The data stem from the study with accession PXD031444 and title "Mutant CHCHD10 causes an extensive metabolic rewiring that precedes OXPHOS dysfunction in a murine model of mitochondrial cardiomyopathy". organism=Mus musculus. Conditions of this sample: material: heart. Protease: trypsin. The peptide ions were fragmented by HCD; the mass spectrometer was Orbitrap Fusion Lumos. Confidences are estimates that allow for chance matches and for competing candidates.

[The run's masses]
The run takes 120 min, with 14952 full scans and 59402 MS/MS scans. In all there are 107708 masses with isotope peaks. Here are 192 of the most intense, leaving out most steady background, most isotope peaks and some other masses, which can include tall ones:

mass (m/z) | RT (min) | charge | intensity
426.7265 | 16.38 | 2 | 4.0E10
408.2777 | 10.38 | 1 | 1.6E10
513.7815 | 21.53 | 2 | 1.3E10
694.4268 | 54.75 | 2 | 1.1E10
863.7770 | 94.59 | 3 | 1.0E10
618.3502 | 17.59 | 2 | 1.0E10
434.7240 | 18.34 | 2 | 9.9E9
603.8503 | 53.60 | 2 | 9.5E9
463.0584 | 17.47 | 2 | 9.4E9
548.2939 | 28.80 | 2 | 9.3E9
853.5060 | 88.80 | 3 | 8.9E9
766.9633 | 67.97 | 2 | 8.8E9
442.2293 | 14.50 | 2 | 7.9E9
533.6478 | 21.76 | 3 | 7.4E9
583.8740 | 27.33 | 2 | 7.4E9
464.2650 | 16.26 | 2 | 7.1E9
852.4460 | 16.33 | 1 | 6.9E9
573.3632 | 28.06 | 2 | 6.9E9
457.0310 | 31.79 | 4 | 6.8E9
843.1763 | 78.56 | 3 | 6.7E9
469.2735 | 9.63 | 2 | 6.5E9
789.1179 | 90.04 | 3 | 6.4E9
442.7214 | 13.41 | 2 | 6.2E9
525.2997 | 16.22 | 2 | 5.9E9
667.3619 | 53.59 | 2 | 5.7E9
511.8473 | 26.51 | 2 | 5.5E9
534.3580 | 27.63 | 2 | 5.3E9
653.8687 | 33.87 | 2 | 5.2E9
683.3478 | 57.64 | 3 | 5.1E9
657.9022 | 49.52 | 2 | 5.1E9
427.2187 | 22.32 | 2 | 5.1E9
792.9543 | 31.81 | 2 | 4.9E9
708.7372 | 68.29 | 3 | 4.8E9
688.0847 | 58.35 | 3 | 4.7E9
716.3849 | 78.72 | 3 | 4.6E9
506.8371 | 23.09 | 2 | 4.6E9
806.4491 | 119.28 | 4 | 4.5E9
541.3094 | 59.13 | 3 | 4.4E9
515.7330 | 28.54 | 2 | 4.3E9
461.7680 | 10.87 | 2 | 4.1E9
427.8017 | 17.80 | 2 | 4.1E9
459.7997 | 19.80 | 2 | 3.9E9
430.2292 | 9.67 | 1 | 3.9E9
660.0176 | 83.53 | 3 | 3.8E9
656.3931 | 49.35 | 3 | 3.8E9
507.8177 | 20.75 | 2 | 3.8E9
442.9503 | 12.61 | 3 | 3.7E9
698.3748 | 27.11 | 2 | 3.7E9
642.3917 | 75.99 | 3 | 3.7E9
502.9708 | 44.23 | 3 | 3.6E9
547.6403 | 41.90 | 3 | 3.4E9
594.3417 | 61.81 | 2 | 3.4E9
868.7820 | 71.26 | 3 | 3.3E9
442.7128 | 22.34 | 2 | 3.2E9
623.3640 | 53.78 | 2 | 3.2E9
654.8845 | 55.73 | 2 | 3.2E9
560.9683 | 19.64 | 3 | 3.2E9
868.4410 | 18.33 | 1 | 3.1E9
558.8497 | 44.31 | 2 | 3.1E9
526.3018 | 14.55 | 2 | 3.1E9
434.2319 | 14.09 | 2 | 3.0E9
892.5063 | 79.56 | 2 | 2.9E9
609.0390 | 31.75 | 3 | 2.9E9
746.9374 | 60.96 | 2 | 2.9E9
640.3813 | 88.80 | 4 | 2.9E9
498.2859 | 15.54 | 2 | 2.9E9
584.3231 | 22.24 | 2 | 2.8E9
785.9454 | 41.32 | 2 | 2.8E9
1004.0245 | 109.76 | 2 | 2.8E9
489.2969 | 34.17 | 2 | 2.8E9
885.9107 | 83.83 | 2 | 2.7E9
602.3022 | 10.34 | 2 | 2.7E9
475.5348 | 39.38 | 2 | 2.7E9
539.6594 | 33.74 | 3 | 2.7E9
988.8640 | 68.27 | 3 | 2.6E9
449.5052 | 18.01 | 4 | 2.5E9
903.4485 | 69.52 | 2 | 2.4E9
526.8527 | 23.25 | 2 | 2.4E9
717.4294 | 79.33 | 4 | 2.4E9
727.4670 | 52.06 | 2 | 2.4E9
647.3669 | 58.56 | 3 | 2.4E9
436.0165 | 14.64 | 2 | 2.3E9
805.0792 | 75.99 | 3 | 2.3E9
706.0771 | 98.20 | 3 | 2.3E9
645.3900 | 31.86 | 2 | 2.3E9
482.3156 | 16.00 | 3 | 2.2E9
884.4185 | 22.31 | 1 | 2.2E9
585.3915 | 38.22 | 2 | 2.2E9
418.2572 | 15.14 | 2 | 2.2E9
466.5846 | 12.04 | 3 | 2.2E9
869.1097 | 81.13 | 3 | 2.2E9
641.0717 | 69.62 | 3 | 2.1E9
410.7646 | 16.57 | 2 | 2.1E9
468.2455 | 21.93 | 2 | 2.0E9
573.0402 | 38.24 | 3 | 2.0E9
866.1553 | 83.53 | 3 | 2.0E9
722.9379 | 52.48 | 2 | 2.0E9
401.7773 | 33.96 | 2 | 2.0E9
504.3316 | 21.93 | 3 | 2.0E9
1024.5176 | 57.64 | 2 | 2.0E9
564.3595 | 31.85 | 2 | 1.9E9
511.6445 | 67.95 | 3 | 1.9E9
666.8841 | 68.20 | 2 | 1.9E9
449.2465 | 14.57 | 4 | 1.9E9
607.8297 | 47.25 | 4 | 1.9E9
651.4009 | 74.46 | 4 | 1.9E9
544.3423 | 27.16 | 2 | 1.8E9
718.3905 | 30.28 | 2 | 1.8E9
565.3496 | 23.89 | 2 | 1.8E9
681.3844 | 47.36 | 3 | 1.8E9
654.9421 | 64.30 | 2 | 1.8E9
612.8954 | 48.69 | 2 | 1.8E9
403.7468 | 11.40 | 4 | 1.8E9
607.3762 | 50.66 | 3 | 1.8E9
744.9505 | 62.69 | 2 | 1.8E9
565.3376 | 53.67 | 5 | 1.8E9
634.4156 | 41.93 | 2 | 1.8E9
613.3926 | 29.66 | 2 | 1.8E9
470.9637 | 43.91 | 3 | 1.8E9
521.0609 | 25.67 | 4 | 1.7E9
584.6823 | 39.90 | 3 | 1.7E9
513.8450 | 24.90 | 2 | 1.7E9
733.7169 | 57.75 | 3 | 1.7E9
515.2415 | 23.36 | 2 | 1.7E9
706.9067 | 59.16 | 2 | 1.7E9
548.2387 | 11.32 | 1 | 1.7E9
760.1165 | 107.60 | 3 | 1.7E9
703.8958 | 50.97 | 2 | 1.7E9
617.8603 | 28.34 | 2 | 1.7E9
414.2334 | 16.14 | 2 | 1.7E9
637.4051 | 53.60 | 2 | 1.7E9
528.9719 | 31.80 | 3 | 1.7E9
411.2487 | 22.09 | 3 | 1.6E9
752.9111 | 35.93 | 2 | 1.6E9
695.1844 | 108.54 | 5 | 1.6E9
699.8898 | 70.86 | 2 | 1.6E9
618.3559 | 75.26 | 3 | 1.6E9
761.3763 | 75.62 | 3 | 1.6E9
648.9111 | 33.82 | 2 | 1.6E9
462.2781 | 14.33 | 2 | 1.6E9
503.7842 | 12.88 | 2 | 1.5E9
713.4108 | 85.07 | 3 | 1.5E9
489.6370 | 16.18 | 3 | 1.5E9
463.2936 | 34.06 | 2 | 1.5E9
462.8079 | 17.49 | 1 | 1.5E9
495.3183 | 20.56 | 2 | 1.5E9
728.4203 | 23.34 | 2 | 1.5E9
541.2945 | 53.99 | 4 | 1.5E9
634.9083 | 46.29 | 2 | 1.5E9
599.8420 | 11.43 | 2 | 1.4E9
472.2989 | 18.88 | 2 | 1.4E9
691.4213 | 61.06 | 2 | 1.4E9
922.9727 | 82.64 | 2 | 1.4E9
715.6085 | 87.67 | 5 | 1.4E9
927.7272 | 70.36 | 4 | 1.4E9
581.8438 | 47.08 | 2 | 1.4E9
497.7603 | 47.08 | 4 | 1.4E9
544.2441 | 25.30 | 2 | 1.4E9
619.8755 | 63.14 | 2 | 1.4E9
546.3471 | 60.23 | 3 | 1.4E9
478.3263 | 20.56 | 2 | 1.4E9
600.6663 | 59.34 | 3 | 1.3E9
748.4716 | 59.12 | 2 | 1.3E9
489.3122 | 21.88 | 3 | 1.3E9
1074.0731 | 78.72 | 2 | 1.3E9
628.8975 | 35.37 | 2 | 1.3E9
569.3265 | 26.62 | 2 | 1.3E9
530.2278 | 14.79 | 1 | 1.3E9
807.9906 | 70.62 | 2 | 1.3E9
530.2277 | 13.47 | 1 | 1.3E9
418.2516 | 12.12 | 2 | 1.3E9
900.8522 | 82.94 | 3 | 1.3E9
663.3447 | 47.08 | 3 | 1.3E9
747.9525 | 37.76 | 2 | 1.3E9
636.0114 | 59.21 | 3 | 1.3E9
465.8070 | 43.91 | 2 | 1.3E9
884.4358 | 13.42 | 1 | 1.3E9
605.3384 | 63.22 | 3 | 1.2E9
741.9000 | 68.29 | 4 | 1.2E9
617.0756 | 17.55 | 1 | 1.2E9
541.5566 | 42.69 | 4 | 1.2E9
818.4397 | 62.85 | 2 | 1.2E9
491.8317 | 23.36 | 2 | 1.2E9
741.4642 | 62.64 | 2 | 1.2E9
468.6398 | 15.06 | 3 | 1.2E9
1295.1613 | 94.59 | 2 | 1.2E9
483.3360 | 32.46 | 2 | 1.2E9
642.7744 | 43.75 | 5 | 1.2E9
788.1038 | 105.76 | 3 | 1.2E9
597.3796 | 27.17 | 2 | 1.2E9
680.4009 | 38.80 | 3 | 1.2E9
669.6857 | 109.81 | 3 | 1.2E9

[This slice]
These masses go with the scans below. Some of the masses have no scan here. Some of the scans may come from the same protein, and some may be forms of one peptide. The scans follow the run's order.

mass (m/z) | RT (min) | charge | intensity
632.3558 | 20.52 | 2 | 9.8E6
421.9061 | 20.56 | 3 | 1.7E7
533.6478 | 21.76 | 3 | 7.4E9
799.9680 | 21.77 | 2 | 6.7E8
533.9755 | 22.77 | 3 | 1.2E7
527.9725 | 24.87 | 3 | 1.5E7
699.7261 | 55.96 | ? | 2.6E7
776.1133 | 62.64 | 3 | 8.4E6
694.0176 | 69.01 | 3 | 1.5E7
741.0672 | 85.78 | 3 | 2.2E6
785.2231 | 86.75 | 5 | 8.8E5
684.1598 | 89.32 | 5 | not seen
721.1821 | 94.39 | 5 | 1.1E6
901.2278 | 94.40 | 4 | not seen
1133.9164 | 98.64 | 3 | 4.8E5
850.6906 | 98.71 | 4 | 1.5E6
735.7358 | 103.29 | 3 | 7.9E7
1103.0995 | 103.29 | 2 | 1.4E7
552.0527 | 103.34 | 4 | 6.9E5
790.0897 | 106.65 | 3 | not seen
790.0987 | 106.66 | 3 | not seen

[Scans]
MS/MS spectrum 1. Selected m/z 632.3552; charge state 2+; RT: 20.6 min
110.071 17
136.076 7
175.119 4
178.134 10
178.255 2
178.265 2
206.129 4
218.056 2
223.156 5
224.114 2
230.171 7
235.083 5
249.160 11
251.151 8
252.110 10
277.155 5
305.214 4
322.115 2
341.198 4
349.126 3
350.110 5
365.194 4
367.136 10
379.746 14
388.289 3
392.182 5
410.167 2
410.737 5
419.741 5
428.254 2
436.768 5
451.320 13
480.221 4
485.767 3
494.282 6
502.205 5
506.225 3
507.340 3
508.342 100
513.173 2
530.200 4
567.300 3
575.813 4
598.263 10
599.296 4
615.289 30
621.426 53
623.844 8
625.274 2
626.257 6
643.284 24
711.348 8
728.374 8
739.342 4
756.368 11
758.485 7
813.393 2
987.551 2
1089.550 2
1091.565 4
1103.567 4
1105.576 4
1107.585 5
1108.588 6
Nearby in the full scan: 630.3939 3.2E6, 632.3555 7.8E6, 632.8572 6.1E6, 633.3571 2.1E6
Possible identities: {"LYDNHLGK[+304.2071]": "99%"}
Protein: Myosin-6 (Myh6, Q02566) (or a close relative)
Ions assigned:
110.07: H immonium
136.08: Y immonium
223.16: int. HL-CO
224.11: int. NH-CO
249.16: a2
251.15: int. HL
252.11: int. NH
277.16: b2
305.21: intact tag
365.19: int. NHL
367.14: int. DNH
379.75: y4(2+)
392.18: b3
428.25: y5-NH3(2+)
436.77: y5(2+)
451.32: y1
480.22: int. DNHL
485.77: y6-NH3(2+)
494.28: y6(2+)
506.23: b4
508.34: y2
530.20: int. YDNH
567.30: y7-NH3(2+)
575.81: y7(2+)
615.29: a5
621.43: y3
623.84: precursor-NH3(2+)
625.27: b5-H2O
626.26: b5-NH3
643.28: b5
728.37: a6
739.34: b6-NH3
756.37: b6
758.49: y4
813.39: b7
987.55: y6

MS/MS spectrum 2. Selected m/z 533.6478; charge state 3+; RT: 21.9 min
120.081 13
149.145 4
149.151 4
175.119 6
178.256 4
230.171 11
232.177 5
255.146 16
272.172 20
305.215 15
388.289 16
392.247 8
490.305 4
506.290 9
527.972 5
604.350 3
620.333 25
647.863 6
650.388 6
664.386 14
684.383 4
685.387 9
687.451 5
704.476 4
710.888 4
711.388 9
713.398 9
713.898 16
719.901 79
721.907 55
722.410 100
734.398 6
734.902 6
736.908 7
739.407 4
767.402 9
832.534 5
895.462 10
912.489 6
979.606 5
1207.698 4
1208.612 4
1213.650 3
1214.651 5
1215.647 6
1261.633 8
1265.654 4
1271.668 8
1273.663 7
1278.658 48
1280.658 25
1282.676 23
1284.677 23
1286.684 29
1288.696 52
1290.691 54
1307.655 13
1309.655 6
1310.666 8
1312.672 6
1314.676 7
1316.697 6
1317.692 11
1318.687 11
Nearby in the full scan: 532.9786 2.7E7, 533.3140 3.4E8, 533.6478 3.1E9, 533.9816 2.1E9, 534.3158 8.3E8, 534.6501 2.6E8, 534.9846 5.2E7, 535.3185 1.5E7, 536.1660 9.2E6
Possible identities: {"[+304.2071]-SNNFQK[+304.2071]PR": "99%"}
Protein: Myosin-6 (Myh6, Q02566) (or a close relative)
Ions assigned:
120.08: F immonium
175.12: y1
255.15: y2-NH3
272.17: y2
305.22: intact tag
392.25: b1
490.31: y5(2+)
506.29: b2
527.97: precursor-NH3(3+)
604.35: y7(2+)
620.33: b3
664.39: b6(2+)
687.45: y3-NH3
704.48: y3
739.41: a4
767.40: b4
832.53: y4
895.46: b5
979.61: y5
1207.70: y7

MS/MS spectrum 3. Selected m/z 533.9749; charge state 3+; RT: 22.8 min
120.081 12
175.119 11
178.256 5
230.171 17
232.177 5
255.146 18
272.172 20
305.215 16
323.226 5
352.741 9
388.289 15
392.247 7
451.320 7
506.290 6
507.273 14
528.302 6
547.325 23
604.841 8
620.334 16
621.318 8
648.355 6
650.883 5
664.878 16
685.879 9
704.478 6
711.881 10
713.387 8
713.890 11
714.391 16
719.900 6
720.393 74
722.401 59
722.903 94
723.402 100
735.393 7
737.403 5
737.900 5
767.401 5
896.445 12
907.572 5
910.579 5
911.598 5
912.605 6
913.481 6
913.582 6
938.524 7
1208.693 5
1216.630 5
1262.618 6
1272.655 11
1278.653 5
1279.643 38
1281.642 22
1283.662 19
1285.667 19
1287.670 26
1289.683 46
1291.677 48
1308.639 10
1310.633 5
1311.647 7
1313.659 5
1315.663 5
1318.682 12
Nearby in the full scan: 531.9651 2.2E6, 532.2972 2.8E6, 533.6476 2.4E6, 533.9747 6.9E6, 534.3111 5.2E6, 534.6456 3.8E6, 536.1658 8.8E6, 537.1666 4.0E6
Against scan 2, this peptide measures about 0.98 Da heavier. Shared peaks include scan 2's b1, y1, y2 and y3. Shifted by that mass, divided by the ion's charge: scan 2's b2 to 507.27, b3 to 621.32, b5 to 896.45, b6(2+) to 664.88, y7(2+) to 604.84.
Possible identities: {"[+304.2071]-SN[+0.9840]NFQK[+304.2071]PR": "50%", "[+304.2071]-SNNFQ[+0.9840]K[+304.2071]PR": "45%"}
Protein: Myosin-6 (Myh6, Q02566) (or a close relative)
Ions assigned, assuming the first:
120.08: F immonium
175.12: y1
255.15: y2-NH3
272.17: y2
305.22: intact tag
352.74: y3(2+)
392.25: b1
507.27: b2
528.30: precursor-NH3(3+)
547.33: y6(2+)
604.84: y7(2+)
621.32: b3
664.88: b6(2+)
704.48: y3
896.45: b5

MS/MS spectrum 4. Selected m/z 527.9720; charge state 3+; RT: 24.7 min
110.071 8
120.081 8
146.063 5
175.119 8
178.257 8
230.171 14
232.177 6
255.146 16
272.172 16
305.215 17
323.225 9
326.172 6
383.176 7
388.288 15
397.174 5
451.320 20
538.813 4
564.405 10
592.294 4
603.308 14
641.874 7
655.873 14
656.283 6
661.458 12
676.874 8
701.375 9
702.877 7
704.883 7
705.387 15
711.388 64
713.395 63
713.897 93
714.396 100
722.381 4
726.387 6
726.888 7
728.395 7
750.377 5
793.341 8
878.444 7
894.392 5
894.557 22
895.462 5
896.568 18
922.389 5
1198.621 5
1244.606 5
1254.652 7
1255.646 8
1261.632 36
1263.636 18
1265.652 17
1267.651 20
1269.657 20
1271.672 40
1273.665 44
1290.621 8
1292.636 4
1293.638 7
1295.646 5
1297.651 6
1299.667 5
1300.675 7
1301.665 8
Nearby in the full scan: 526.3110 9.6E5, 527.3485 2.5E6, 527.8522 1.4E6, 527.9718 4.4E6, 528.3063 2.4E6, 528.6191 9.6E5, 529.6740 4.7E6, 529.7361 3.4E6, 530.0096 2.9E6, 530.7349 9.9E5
Possible identities: {"[+304.2071]-SNN[-17.0265]FQK[+304.2071]PR": "30%", "[+304.2071]-SN[-17.0265]NFQK[+304.2071]PR": "5%"}
Protein: Myosin-6 (Myh6, Q02566) (or a close relative), if the peptide is right
Ions assigned, assuming the first:
120.08: F immonium
175.12: y1
255.15: y2-NH3
272.17: y2
305.22: intact tag
538.81: y6(2+)
603.31: b3
655.87: b6(2+)
722.38: a4
750.38: b4
878.44: b5

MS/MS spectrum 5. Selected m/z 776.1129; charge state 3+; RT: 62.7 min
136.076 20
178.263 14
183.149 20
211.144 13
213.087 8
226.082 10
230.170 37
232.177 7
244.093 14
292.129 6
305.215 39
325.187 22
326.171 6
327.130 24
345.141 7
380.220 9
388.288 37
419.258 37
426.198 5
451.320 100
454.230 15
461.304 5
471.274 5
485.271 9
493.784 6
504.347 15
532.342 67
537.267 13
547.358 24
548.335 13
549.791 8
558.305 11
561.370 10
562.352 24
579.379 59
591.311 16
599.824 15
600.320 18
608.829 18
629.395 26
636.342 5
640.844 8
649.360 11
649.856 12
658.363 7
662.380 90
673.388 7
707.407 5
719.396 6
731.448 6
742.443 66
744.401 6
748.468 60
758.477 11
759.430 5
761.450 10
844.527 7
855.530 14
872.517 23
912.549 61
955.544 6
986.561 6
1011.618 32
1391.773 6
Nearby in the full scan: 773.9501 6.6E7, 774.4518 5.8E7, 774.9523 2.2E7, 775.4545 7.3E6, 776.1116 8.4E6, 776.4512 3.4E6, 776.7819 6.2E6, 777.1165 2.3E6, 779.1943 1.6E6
Possible identities: {"NK[+304.2071]DPLNETVVGLYQK[+304.2071]": "99%"}
Protein: Myosin-6 (Myh6, Q02566) (or a close relative)
Ions assigned:
136.08: Y immonium
183.15: int. PL-CO
211.14: int. PL
213.09: int. DP
226.08: int. NE-H2O
244.09: int. NE
292.13: int. YQ
305.22: intact tag
325.19: int. PLN
326.17: int. DPL
327.13: int. NET-H2O
345.14: int. NET
380.22: b4(2+)
451.32: y1
454.23: int. PLNE
485.27: b6-NH3(2+)
493.78: b6(2+)
547.36: b2
548.34: int. K[+304.2071]D
549.79: b7-NH3(2+)
558.31: b7(2+)
561.37: y2-H2O
562.35: y2-NH3
579.38: y2
599.82: b8-H2O(2+)
600.32: b8-NH3(2+)
608.83: b8(2+)
649.36: b9-H2O(2+)
649.86: b9-NH3(2+)
658.36: b9(2+)
662.38: b3
719.40: y10-NH3(2+)
742.44: y3
758.48: int. K[+304.2071]DPL
759.43: b4
844.53: a5
855.53: y4
872.52: b5
912.55: y5
986.56: b6
1011.62: y6

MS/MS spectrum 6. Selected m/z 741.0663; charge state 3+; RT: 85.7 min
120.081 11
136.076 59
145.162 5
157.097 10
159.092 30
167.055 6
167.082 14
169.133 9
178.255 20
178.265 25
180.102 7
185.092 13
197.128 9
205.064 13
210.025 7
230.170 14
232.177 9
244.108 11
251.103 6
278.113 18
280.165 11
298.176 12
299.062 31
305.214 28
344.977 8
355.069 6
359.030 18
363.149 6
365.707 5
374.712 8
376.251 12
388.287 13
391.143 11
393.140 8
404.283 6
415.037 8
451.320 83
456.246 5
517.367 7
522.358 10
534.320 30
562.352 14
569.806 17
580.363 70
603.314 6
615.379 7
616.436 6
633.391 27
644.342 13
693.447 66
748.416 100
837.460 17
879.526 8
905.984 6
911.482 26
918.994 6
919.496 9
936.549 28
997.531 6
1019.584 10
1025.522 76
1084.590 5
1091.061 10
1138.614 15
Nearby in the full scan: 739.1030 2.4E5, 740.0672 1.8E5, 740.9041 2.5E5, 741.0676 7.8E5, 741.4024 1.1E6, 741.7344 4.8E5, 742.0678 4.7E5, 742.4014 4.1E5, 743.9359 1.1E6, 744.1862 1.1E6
Possible identities: {"[+304.2071]-AGTVDYNIM[+15.9949]GWLEK[+304.2071]": "99%"}
Protein: Myosin-6 (Myh6, Q02566)
Ions assigned:
136.08: Y immonium
159.09: W immonium
205.06: int. M[+15.9949]G
244.11: int. GW
278.11: int. YN
305.21: intact tag
376.25: b1
391.14: int. M[+15.9949]GW
393.14: int. DYN
451.32: y1
534.32: b3
562.35: y2-H2O
580.36: y2
615.38: b4-H2O
633.39: b4
693.45: y3
748.42: b5
879.53: y4
911.48: b6
936.55: y5
997.53: a7
1019.58: y6-CH4SO
1025.52: b7
1138.61: b8

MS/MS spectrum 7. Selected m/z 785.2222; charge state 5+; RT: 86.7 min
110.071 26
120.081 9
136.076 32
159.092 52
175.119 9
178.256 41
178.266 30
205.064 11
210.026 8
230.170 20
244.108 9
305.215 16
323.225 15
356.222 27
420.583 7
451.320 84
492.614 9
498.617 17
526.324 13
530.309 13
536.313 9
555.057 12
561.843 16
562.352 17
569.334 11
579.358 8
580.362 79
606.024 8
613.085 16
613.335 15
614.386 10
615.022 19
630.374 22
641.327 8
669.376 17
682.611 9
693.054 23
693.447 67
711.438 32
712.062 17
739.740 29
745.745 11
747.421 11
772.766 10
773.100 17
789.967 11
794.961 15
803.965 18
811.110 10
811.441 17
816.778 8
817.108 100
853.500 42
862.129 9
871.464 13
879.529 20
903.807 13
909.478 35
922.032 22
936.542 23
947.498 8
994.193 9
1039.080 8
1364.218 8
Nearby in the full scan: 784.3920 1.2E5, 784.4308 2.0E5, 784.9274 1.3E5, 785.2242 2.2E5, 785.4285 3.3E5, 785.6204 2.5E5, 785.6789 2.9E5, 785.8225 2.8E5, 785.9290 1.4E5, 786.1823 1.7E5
Against scan 6, this peptide measures about 1700.90 Da heavier. Recurring here: scan 6's y1, y2, y3, y4 and y5.
Possible identities: {"[+304.2071]-GK[+304.2071]QEAHFSLVHYAGTVDYNIM[+15.9949]GWLEK[+304.2071]": "99%"}
Protein: Myosin-6 (Myh6, Q02566)
Ions assigned:
110.07: H immonium
120.08: F immonium
136.08: Y immonium
159.09: W immonium
205.06: int. M[+15.9949]G
244.11: int. GW
305.22: intact tag
420.58: b6(3+)
451.32: y1
498.62: b8(3+)
526.32: b4(2+)
536.31: b9(3+)
561.84: b5(2+)
562.35: y2-H2O
569.33: b10(3+)
580.36: y2
615.02: b11(3+)
630.37: b6(2+)
669.38: b12(3+)
693.05: b13(3+)
693.45: y3
712.06: b14(3+)
745.75: b15(3+)
747.42: b8(2+)
794.96: b9-H2O(2+)
803.97: b9(2+)
817.11: b17(3+)
853.50: b10(2+)
871.46: b18(3+)
879.53: y4
909.48: b19(3+)
922.03: b11(2+)
936.54: y5
1039.08: b13(2+)

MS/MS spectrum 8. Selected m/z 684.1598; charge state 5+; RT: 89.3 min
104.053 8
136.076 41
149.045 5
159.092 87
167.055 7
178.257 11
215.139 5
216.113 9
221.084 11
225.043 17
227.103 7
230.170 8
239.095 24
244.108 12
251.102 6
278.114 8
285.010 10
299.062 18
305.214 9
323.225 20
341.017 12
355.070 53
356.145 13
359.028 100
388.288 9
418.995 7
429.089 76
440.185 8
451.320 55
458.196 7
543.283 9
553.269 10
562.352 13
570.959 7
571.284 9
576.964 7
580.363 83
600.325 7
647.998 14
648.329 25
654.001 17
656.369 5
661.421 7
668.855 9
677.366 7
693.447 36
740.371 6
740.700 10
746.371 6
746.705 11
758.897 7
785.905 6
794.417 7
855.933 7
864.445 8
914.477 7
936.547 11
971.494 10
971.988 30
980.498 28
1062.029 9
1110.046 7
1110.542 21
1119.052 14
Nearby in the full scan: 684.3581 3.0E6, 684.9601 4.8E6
Against scan 7, this peptide measures about 505.31 Da lighter. The peaks in common include scan 7's y1, y2, y3 and y5.
Possible identities: {"[+304.2071]-QEAHFSLVHYAGTVDYNIMGWLEK[+304.2071]": "90%"}
Protein: Myosin-6 (Myh6, Q02566)
Ions assigned:
104.05: M immonium
136.08: Y immonium
159.09: W immonium
216.11: int. GW-CO
244.11: int. GW
278.11: int. YN
305.21: intact tag
451.32: y1
562.35: y2-H2O
580.36: y2
600.33: b8-NH3(2+)
654.00: b15(3+)
668.86: b9-NH3(2+)
677.37: b9(2+)
693.45: y3
746.37: b17(3+)
746.71: b17(3+) 13C
758.90: b10(2+)
785.91: b11-NH3(2+)
794.42: b11(2+)
864.45: b13-H2O(2+)
914.48: b14-NH3(2+)
936.55: y5
971.49: b15-H2O(2+)
971.99: b15-NH3(2+)
980.50: b15(2+)
1062.03: b16(2+)
1110.05: b17-H2O(2+)
1110.54: b17-NH3(2+)
1119.05: b17(2+)

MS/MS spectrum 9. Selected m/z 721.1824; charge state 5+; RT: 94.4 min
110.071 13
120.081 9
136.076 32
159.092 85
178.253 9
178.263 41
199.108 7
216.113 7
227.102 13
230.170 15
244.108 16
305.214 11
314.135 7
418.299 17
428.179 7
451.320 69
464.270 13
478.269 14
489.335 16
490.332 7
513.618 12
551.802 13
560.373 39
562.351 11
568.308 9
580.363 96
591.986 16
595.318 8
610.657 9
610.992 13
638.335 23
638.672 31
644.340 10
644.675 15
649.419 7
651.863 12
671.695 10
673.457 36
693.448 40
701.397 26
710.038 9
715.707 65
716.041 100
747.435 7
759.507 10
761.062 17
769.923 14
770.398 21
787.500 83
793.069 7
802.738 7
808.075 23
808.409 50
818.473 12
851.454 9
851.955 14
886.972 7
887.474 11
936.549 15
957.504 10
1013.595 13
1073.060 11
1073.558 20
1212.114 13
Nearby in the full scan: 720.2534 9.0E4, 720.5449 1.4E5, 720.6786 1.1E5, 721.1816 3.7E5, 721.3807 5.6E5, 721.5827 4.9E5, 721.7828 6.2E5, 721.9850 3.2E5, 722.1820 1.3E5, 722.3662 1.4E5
Compared with scan 8, this peptide measures about 185.11 Da heavier. Recurring here: scan 8's y1, y2, y3 and y5. Shifted by that mass, divided by the ion's charge: that scan's b9(2+) to 769.92 (b11(2+) here), b10(2+) to 851.45 (b12(2+) here), b11(2+) to 886.97 (b13(2+) here), b15(2+) to 1073.06 (b17(2+) here), b15(3+) to 715.71 (b17(3+) here).
Possible identities: {"GK[+304.2071]QEAHFSLVHYAGTVDYNIMGWLEK[+304.2071]": "99%"}
Protein: Myosin-6 (Myh6, Q02566)
Ions assigned:
110.07: H immonium
120.08: F immonium
136.08: Y immonium
159.09: W immonium
216.11: int. GW-CO
244.11: int. GW
305.21: intact tag
451.32: y1
478.27: b6(2+)
490.33: b2
513.62: b11(3+)
551.80: b7(2+)
562.35: y2-H2O
580.36: y2
595.32: b8(2+)
610.66: b14(3+)
610.99: b14(3+) 13C
644.34: b15(3+)
644.68: b15(3+) 13C
651.86: b9(2+)
693.45: y3
701.40: b10(2+)
715.71: b17(3+)
716.04: b17(3+) 13C
747.44: b4
769.92: b11(2+)
808.08: b19(3+)
808.41: b19(3+) 13C
818.47: b5
851.45: b12(2+)
851.96: b12(2+) 13C
886.97: b13(2+)
887.47: b13(2+) 13C
936.55: y5
957.50: b15-NH3(2+)
1073.06: b17(2+)
1073.56: b17(2+) 13C

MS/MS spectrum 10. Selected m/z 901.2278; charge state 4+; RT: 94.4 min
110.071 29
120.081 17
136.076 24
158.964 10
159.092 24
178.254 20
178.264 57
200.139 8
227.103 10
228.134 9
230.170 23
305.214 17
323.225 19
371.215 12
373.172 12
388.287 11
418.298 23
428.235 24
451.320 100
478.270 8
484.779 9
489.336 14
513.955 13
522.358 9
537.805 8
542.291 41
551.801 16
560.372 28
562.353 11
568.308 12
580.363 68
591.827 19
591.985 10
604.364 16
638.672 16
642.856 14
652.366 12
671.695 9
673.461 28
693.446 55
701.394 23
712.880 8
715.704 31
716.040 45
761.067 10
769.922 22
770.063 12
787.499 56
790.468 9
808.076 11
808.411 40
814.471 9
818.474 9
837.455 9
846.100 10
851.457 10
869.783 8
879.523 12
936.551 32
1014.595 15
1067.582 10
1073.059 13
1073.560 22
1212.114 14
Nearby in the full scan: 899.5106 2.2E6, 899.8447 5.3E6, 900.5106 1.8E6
The same neutral mass as scan 9, at another charge and at about the same time. Shared peaks include that scan's b12(2+), b17(2+), b17(3+), b19(3+), y1, y2, y3 and y5.
Possible identities: {"GK[+304.2071]QEAHFSLVHYAGTVDYNIMGWLEK[+304.2071]": "99%"}
Protein: Myosin-6 (Myh6, Q02566)
Ions assigned:
110.07: H immonium
120.08: F immonium
136.08: Y immonium
159.09: W immonium
200.14: int. NI-CO
228.13: int. NI
305.21: intact tag
373.17: int. GTVD
451.32: y1
478.27: b6(2+)
551.80: b7(2+)
562.35: y2-H2O
580.36: y2
642.86: b9-H2O(2+)
693.45: y3
701.39: b10(2+)
715.70: b17(3+)
716.04: b17(3+) 13C
769.92: b11(2+)
770.06: b18(3+)
808.08: b19(3+)
818.47: b5
851.46: b12(2+)
879.52: y4
936.55: y5
1067.58: y6
1073.06: b17(2+)
1073.56: b17(2+) 13C

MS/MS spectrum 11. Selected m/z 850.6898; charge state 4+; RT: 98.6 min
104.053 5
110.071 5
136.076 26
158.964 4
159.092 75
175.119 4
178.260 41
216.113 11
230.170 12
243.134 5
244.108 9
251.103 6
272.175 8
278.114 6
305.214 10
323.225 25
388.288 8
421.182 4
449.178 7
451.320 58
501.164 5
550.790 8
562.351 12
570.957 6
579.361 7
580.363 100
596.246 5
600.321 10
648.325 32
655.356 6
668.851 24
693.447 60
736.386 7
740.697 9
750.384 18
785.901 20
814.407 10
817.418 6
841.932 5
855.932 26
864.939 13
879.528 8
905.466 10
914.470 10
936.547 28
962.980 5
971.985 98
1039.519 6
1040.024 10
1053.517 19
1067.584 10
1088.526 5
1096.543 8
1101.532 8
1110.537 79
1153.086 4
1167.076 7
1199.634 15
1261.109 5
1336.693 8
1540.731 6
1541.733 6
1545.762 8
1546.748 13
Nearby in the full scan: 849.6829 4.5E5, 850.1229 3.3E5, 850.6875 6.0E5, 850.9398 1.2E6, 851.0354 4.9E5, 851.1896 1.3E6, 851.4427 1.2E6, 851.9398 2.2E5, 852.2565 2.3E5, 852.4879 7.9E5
Compared with scan 8, the neutral mass is about 17.03 Da lighter. The peaks in common include scan 8's y1, y2, y3 and y5. Shifted by that mass, divided by the ion's charge: that scan's b9(2+) to 668.85, b10(2+) to 750.38, b11(2+) to 785.90, b15(2+) to 971.99, b15(3+) to 648.33.
Possible identities: {"[+304.2071]-Q[-17.0265]EAHFSLVHYAGTVDYNIMGWLEK[+304.2071]": "65%"}
Protein: Myosin-6 (Myh6, Q02566), if the peptide is right
Ions assigned:
104.05: M immonium
110.07: H immonium
136.08: Y immonium
159.09: W immonium
216.11: int. GW-CO
243.13: int. LE
244.11: int. GW
278.11: int. YN
305.21: intact tag
451.32: y1
550.79: b7(2+)
562.35: y2-H2O
580.36: y2
600.32: b8(2+)
648.33: b15(3+)
668.85: b9(2+)
693.45: y3
740.70: b17(3+)
750.38: b10(2+)
785.90: b11(2+)
814.41: b12(2+)
855.93: b13-H2O(2+)
864.94: b13(2+)
879.53: y4
905.47: b14-H2O(2+)
914.47: b14(2+)
936.55: y5
962.98: b15-H2O(2+)
971.99: b15(2+)
1053.52: b16(2+)
1067.58: y6
1101.53: b17-H2O(2+)
1110.54: b17(2+)
1167.08: b18(2+)
1199.63: b8
1261.11: b20(2+)
1336.69: b9

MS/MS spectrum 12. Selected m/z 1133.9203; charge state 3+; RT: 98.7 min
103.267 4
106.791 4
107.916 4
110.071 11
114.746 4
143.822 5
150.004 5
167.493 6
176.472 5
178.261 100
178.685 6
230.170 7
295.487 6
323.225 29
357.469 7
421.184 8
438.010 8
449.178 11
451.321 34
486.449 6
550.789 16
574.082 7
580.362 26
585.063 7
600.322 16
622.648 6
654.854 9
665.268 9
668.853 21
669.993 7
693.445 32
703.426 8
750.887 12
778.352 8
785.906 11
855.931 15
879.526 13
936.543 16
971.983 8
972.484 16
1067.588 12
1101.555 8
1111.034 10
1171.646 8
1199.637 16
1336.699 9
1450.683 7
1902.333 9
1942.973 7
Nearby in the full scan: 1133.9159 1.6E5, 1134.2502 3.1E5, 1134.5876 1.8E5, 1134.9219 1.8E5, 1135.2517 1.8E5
Possible identities: {"[+304.2071]-Q[-17.0265]EAHFSLVHYAGTVDYNIMGWLEK[+304.2071]": "35%"}
Protein: Myosin-6 (Myh6, Q02566), if the peptide is right
Ions assigned:
110.07: H immonium
451.32: y1
550.79: b7(2+)
580.36: y2
600.32: b8(2+)
668.85: b9(2+)
693.45: y3
785.91: b11(2+)
855.93: b13-H2O(2+)
879.53: y4
936.54: y5
971.98: b15(2+)
972.48: b15(2+) 13C
1067.59: y6
1171.65: a8
1199.64: b8
1336.70: b9
1942.97: b15

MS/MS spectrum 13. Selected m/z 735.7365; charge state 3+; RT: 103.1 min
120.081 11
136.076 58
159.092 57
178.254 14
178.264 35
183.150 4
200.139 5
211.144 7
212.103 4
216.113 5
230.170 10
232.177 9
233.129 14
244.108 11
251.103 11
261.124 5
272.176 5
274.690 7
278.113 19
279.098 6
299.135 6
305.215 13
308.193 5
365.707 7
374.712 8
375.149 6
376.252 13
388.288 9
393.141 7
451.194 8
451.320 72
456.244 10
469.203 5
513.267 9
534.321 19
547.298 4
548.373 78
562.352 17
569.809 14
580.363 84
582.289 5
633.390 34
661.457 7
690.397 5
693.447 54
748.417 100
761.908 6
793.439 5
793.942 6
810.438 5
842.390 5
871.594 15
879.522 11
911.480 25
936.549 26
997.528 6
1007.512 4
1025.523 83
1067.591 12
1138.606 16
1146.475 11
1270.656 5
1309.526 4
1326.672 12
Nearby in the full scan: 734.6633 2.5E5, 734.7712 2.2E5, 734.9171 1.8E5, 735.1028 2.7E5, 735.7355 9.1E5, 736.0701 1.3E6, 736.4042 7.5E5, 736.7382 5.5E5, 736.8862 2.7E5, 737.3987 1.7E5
Against scan 6, this peptide measures about 15.99 Da lighter. Recurring here: that scan's b6, b7, b8, y1, y2, y3, y4 and y5.
Possible identities: {"[+304.2071]-AGTVDYNIMGWLEK[+304.2071]": "99%"}
Protein: Myosin-6 (Myh6, Q02566)
Ions assigned:
136.08: Y immonium
159.09: W immonium
216.11: int. GW-CO
244.11: int. GW
251.10: int. DY-CO
278.11: int. YN
279.10: int. DY
305.22: intact tag
375.15: int. MGW
376.25: b1
393.14: int. DYN
451.32: y1
534.32: b3
562.35: y2-H2O
580.36: y2
633.39: b4
693.45: y3
748.42: b5
879.52: y4
911.48: b6
936.55: y5
997.53: a7
1007.51: b7-H2O
1025.52: b7
1067.59: y6
1138.61: b8
1326.67: b10

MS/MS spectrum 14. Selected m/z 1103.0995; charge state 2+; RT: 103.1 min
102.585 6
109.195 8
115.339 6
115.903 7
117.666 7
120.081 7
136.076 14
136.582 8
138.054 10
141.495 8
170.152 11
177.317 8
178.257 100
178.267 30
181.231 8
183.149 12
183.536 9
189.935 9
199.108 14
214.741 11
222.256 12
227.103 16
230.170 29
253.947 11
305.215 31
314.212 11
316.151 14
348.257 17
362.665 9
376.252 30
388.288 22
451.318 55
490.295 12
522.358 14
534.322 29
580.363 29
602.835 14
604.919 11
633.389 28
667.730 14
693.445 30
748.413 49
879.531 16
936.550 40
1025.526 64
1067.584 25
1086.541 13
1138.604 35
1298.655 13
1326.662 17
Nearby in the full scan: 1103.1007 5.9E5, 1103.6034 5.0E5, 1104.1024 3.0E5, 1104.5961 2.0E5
Same neutral mass as scan 13, at another charge and at about the same time. The peaks in common include scan 13's b8, b10, y1, y2, y3, y4, y5 and y6.
Possible identities: {"[+304.2071]-AGTVDYNIMGWLEK[+304.2071]": "99%"}
Protein: Myosin-6 (Myh6, Q02566)
Ions assigned:
136.08: Y immonium
305.22: intact tag
316.15: int. TVD
348.26: a1
376.25: b1
451.32: y1
534.32: b3
580.36: y2
633.39: b4
693.45: y3
748.41: b5
879.53: y4
936.55: y5
1025.53: b7
1067.58: y6
1138.60: b8
1326.66: b10

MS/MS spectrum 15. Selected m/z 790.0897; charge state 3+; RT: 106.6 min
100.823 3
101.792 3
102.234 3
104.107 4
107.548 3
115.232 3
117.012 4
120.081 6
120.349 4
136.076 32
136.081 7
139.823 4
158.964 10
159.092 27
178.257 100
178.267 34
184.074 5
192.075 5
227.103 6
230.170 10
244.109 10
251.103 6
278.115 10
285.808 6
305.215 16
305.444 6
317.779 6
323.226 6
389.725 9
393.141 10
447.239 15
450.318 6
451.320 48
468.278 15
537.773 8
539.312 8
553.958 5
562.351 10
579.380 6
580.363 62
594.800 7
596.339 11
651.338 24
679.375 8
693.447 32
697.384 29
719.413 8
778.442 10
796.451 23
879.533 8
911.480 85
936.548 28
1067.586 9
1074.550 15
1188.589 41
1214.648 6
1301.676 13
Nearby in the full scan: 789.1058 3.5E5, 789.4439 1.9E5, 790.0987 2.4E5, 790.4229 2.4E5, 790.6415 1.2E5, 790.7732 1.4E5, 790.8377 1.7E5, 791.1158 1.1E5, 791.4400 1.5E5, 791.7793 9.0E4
Relative to scan 13, this peptide measures about 163.06 Da heavier. The peaks in common include that scan's y1, y2, y3, y4, y5 and y6. Moved by the same mass: scan 13's b1 to 539.31 (b2 here), b3 to 697.38 (b4 here), b4 to 796.45 (b5 here), b5 to 911.48 (b6 here), b6 to 1074.55 (b7 here).
Possible identities: {"[+304.2071]-YAGTVDYNIMGWLEK[+304.2071]": "99%"}
Protein: Myosin-6 (Myh6, Q02566)
Ions assigned:
136.08: Y immonium
159.09: W immonium
244.11: int. GW
278.12: int. YN
305.22: intact tag
393.14: int. DYN
451.32: y1
468.28: b1
539.31: b2
562.35: y2-H2O
580.36: y2
596.34: b3
679.38: b4-H2O
693.45: y3
697.38: b4
778.44: b5-H2O
796.45: b5
879.53: y4
911.48: b6
936.55: y5
1067.59: y6
1074.55: b7
1188.59: b8
1301.68: b9

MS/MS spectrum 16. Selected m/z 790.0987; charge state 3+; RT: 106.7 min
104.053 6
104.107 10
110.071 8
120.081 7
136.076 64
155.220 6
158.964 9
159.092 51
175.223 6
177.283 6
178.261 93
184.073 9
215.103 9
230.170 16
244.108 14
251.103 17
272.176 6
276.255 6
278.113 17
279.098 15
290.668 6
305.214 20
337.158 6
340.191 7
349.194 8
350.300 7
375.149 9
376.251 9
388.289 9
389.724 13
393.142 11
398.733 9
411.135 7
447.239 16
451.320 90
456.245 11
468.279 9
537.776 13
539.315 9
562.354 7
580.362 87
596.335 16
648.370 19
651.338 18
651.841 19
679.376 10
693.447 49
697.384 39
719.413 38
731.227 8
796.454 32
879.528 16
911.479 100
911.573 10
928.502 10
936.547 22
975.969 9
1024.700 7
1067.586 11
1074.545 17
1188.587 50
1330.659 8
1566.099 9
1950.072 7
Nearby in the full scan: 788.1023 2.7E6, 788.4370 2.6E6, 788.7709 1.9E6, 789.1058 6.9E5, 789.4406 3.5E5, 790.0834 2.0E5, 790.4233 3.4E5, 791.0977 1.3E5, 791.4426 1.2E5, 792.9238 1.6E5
The same precursor as scan 15 and at about the same time. Shared peaks include scan 15's b7, b8, y1, y2, y3, y4, y5 and y6.
Possible identities: {"[+304.2071]-YAGTVDYNIMGWLEK[+304.2071]": "90%"}
Protein: Myosin-6 (Myh6, Q02566)
Ions assigned:
104.05: M immonium
136.08: Y immonium
159.09: W immonium
215.10: int. VD
244.11: int. GW
251.10: int. DY-CO
278.11: int. YN
279.10: int. DY
305.21: intact tag
375.15: int. MGW
393.14: int. DYN
451.32: y1
468.28: b1
539.32: b2
562.35: y2-H2O
580.36: y2
596.34: b3
679.38: b4-H2O
693.45: y3
697.38: b4
796.45: b5
879.53: y4
911.48: b6
936.55: y5
1067.59: y6
1074.55: b7
1188.59: b8

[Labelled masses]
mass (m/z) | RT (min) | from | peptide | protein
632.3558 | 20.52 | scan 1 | LYDNHLGK[+304.2071] | Myh6 (or a close relative)
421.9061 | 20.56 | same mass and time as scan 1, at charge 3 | LYDNHLGK[+304.2071] | Myh6 (or a close relative)
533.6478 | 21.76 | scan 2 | [+304.2071]-SNNFQK[+304.2071]PR | Myh6 (or a close relative)
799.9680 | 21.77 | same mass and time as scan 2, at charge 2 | [+304.2071]-SNNFQK[+304.2071]PR | Myh6 (or a close relative)
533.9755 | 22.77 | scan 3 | [+304.2071]-SN[+0.9840]NFQK[+304.2071]PR (site uncertain) | Myh6 (or a close relative)
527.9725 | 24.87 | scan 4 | [+304.2071]-SNN[-17.0265]FQK[+304.2071]PR (only a guess) | Myh6 (or a close relative), if the peptide is right
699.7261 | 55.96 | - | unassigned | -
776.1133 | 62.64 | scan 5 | NK[+304.2071]DPLNETVVGLYQK[+304.2071] | Myh6 (or a close relative)
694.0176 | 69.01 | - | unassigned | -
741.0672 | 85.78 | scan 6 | [+304.2071]-AGTVDYNIM[+15.9949]GWLEK[+304.2071] | Myh6
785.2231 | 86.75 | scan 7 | [+304.2071]-GK[+304.2071]QEAHFSLVHYAGTVDYNIM[+15.9949]GWLEK[+304.2071] | Myh6
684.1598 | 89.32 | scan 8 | [+304.2071]-QEAHFSLVHYAGTVDYNIMGWLEK[+304.2071] | Myh6
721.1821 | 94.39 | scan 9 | GK[+304.2071]QEAHFSLVHYAGTVDYNIMGWLEK[+304.2071] | Myh6
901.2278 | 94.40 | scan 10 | GK[+304.2071]QEAHFSLVHYAGTVDYNIMGWLEK[+304.2071] | Myh6
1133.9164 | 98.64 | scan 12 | [+304.2071]-Q[-17.0265]EAHFSLVHYAGTVDYNIMGWLEK[+304.2071] (only a guess) | Myh6, if the peptide is right
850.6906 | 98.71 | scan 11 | [+304.2071]-Q[-17.0265]EAHFSLVHYAGTVDYNIMGWLEK[+304.2071] (uncertain) | Myh6, if the peptide is right
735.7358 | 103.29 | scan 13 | [+304.2071]-AGTVDYNIMGWLEK[+304.2071] | Myh6
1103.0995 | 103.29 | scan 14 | [+304.2071]-AGTVDYNIMGWLEK[+304.2071] | Myh6
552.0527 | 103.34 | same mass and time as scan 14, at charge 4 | [+304.2071]-AGTVDYNIMGWLEK[+304.2071] | Myh6
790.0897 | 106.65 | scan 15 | [+304.2071]-YAGTVDYNIMGWLEK[+304.2071] | Myh6
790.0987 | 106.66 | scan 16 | [+304.2071]-YAGTVDYNIMGWLEK[+304.2071] | Myh6

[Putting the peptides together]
- Scans 1, 2, 3, 5, 6, 7, 8, 9, 10, 13, 14, 15 and 16: 7 peptides of Myosin-6 (Myh6, Q02566). These scans cover residues 553-568 and 572-612 of its 1938 residues. 3 of the peptides could also come from a close relative. Scans 4, 11 and 12 may belong here too.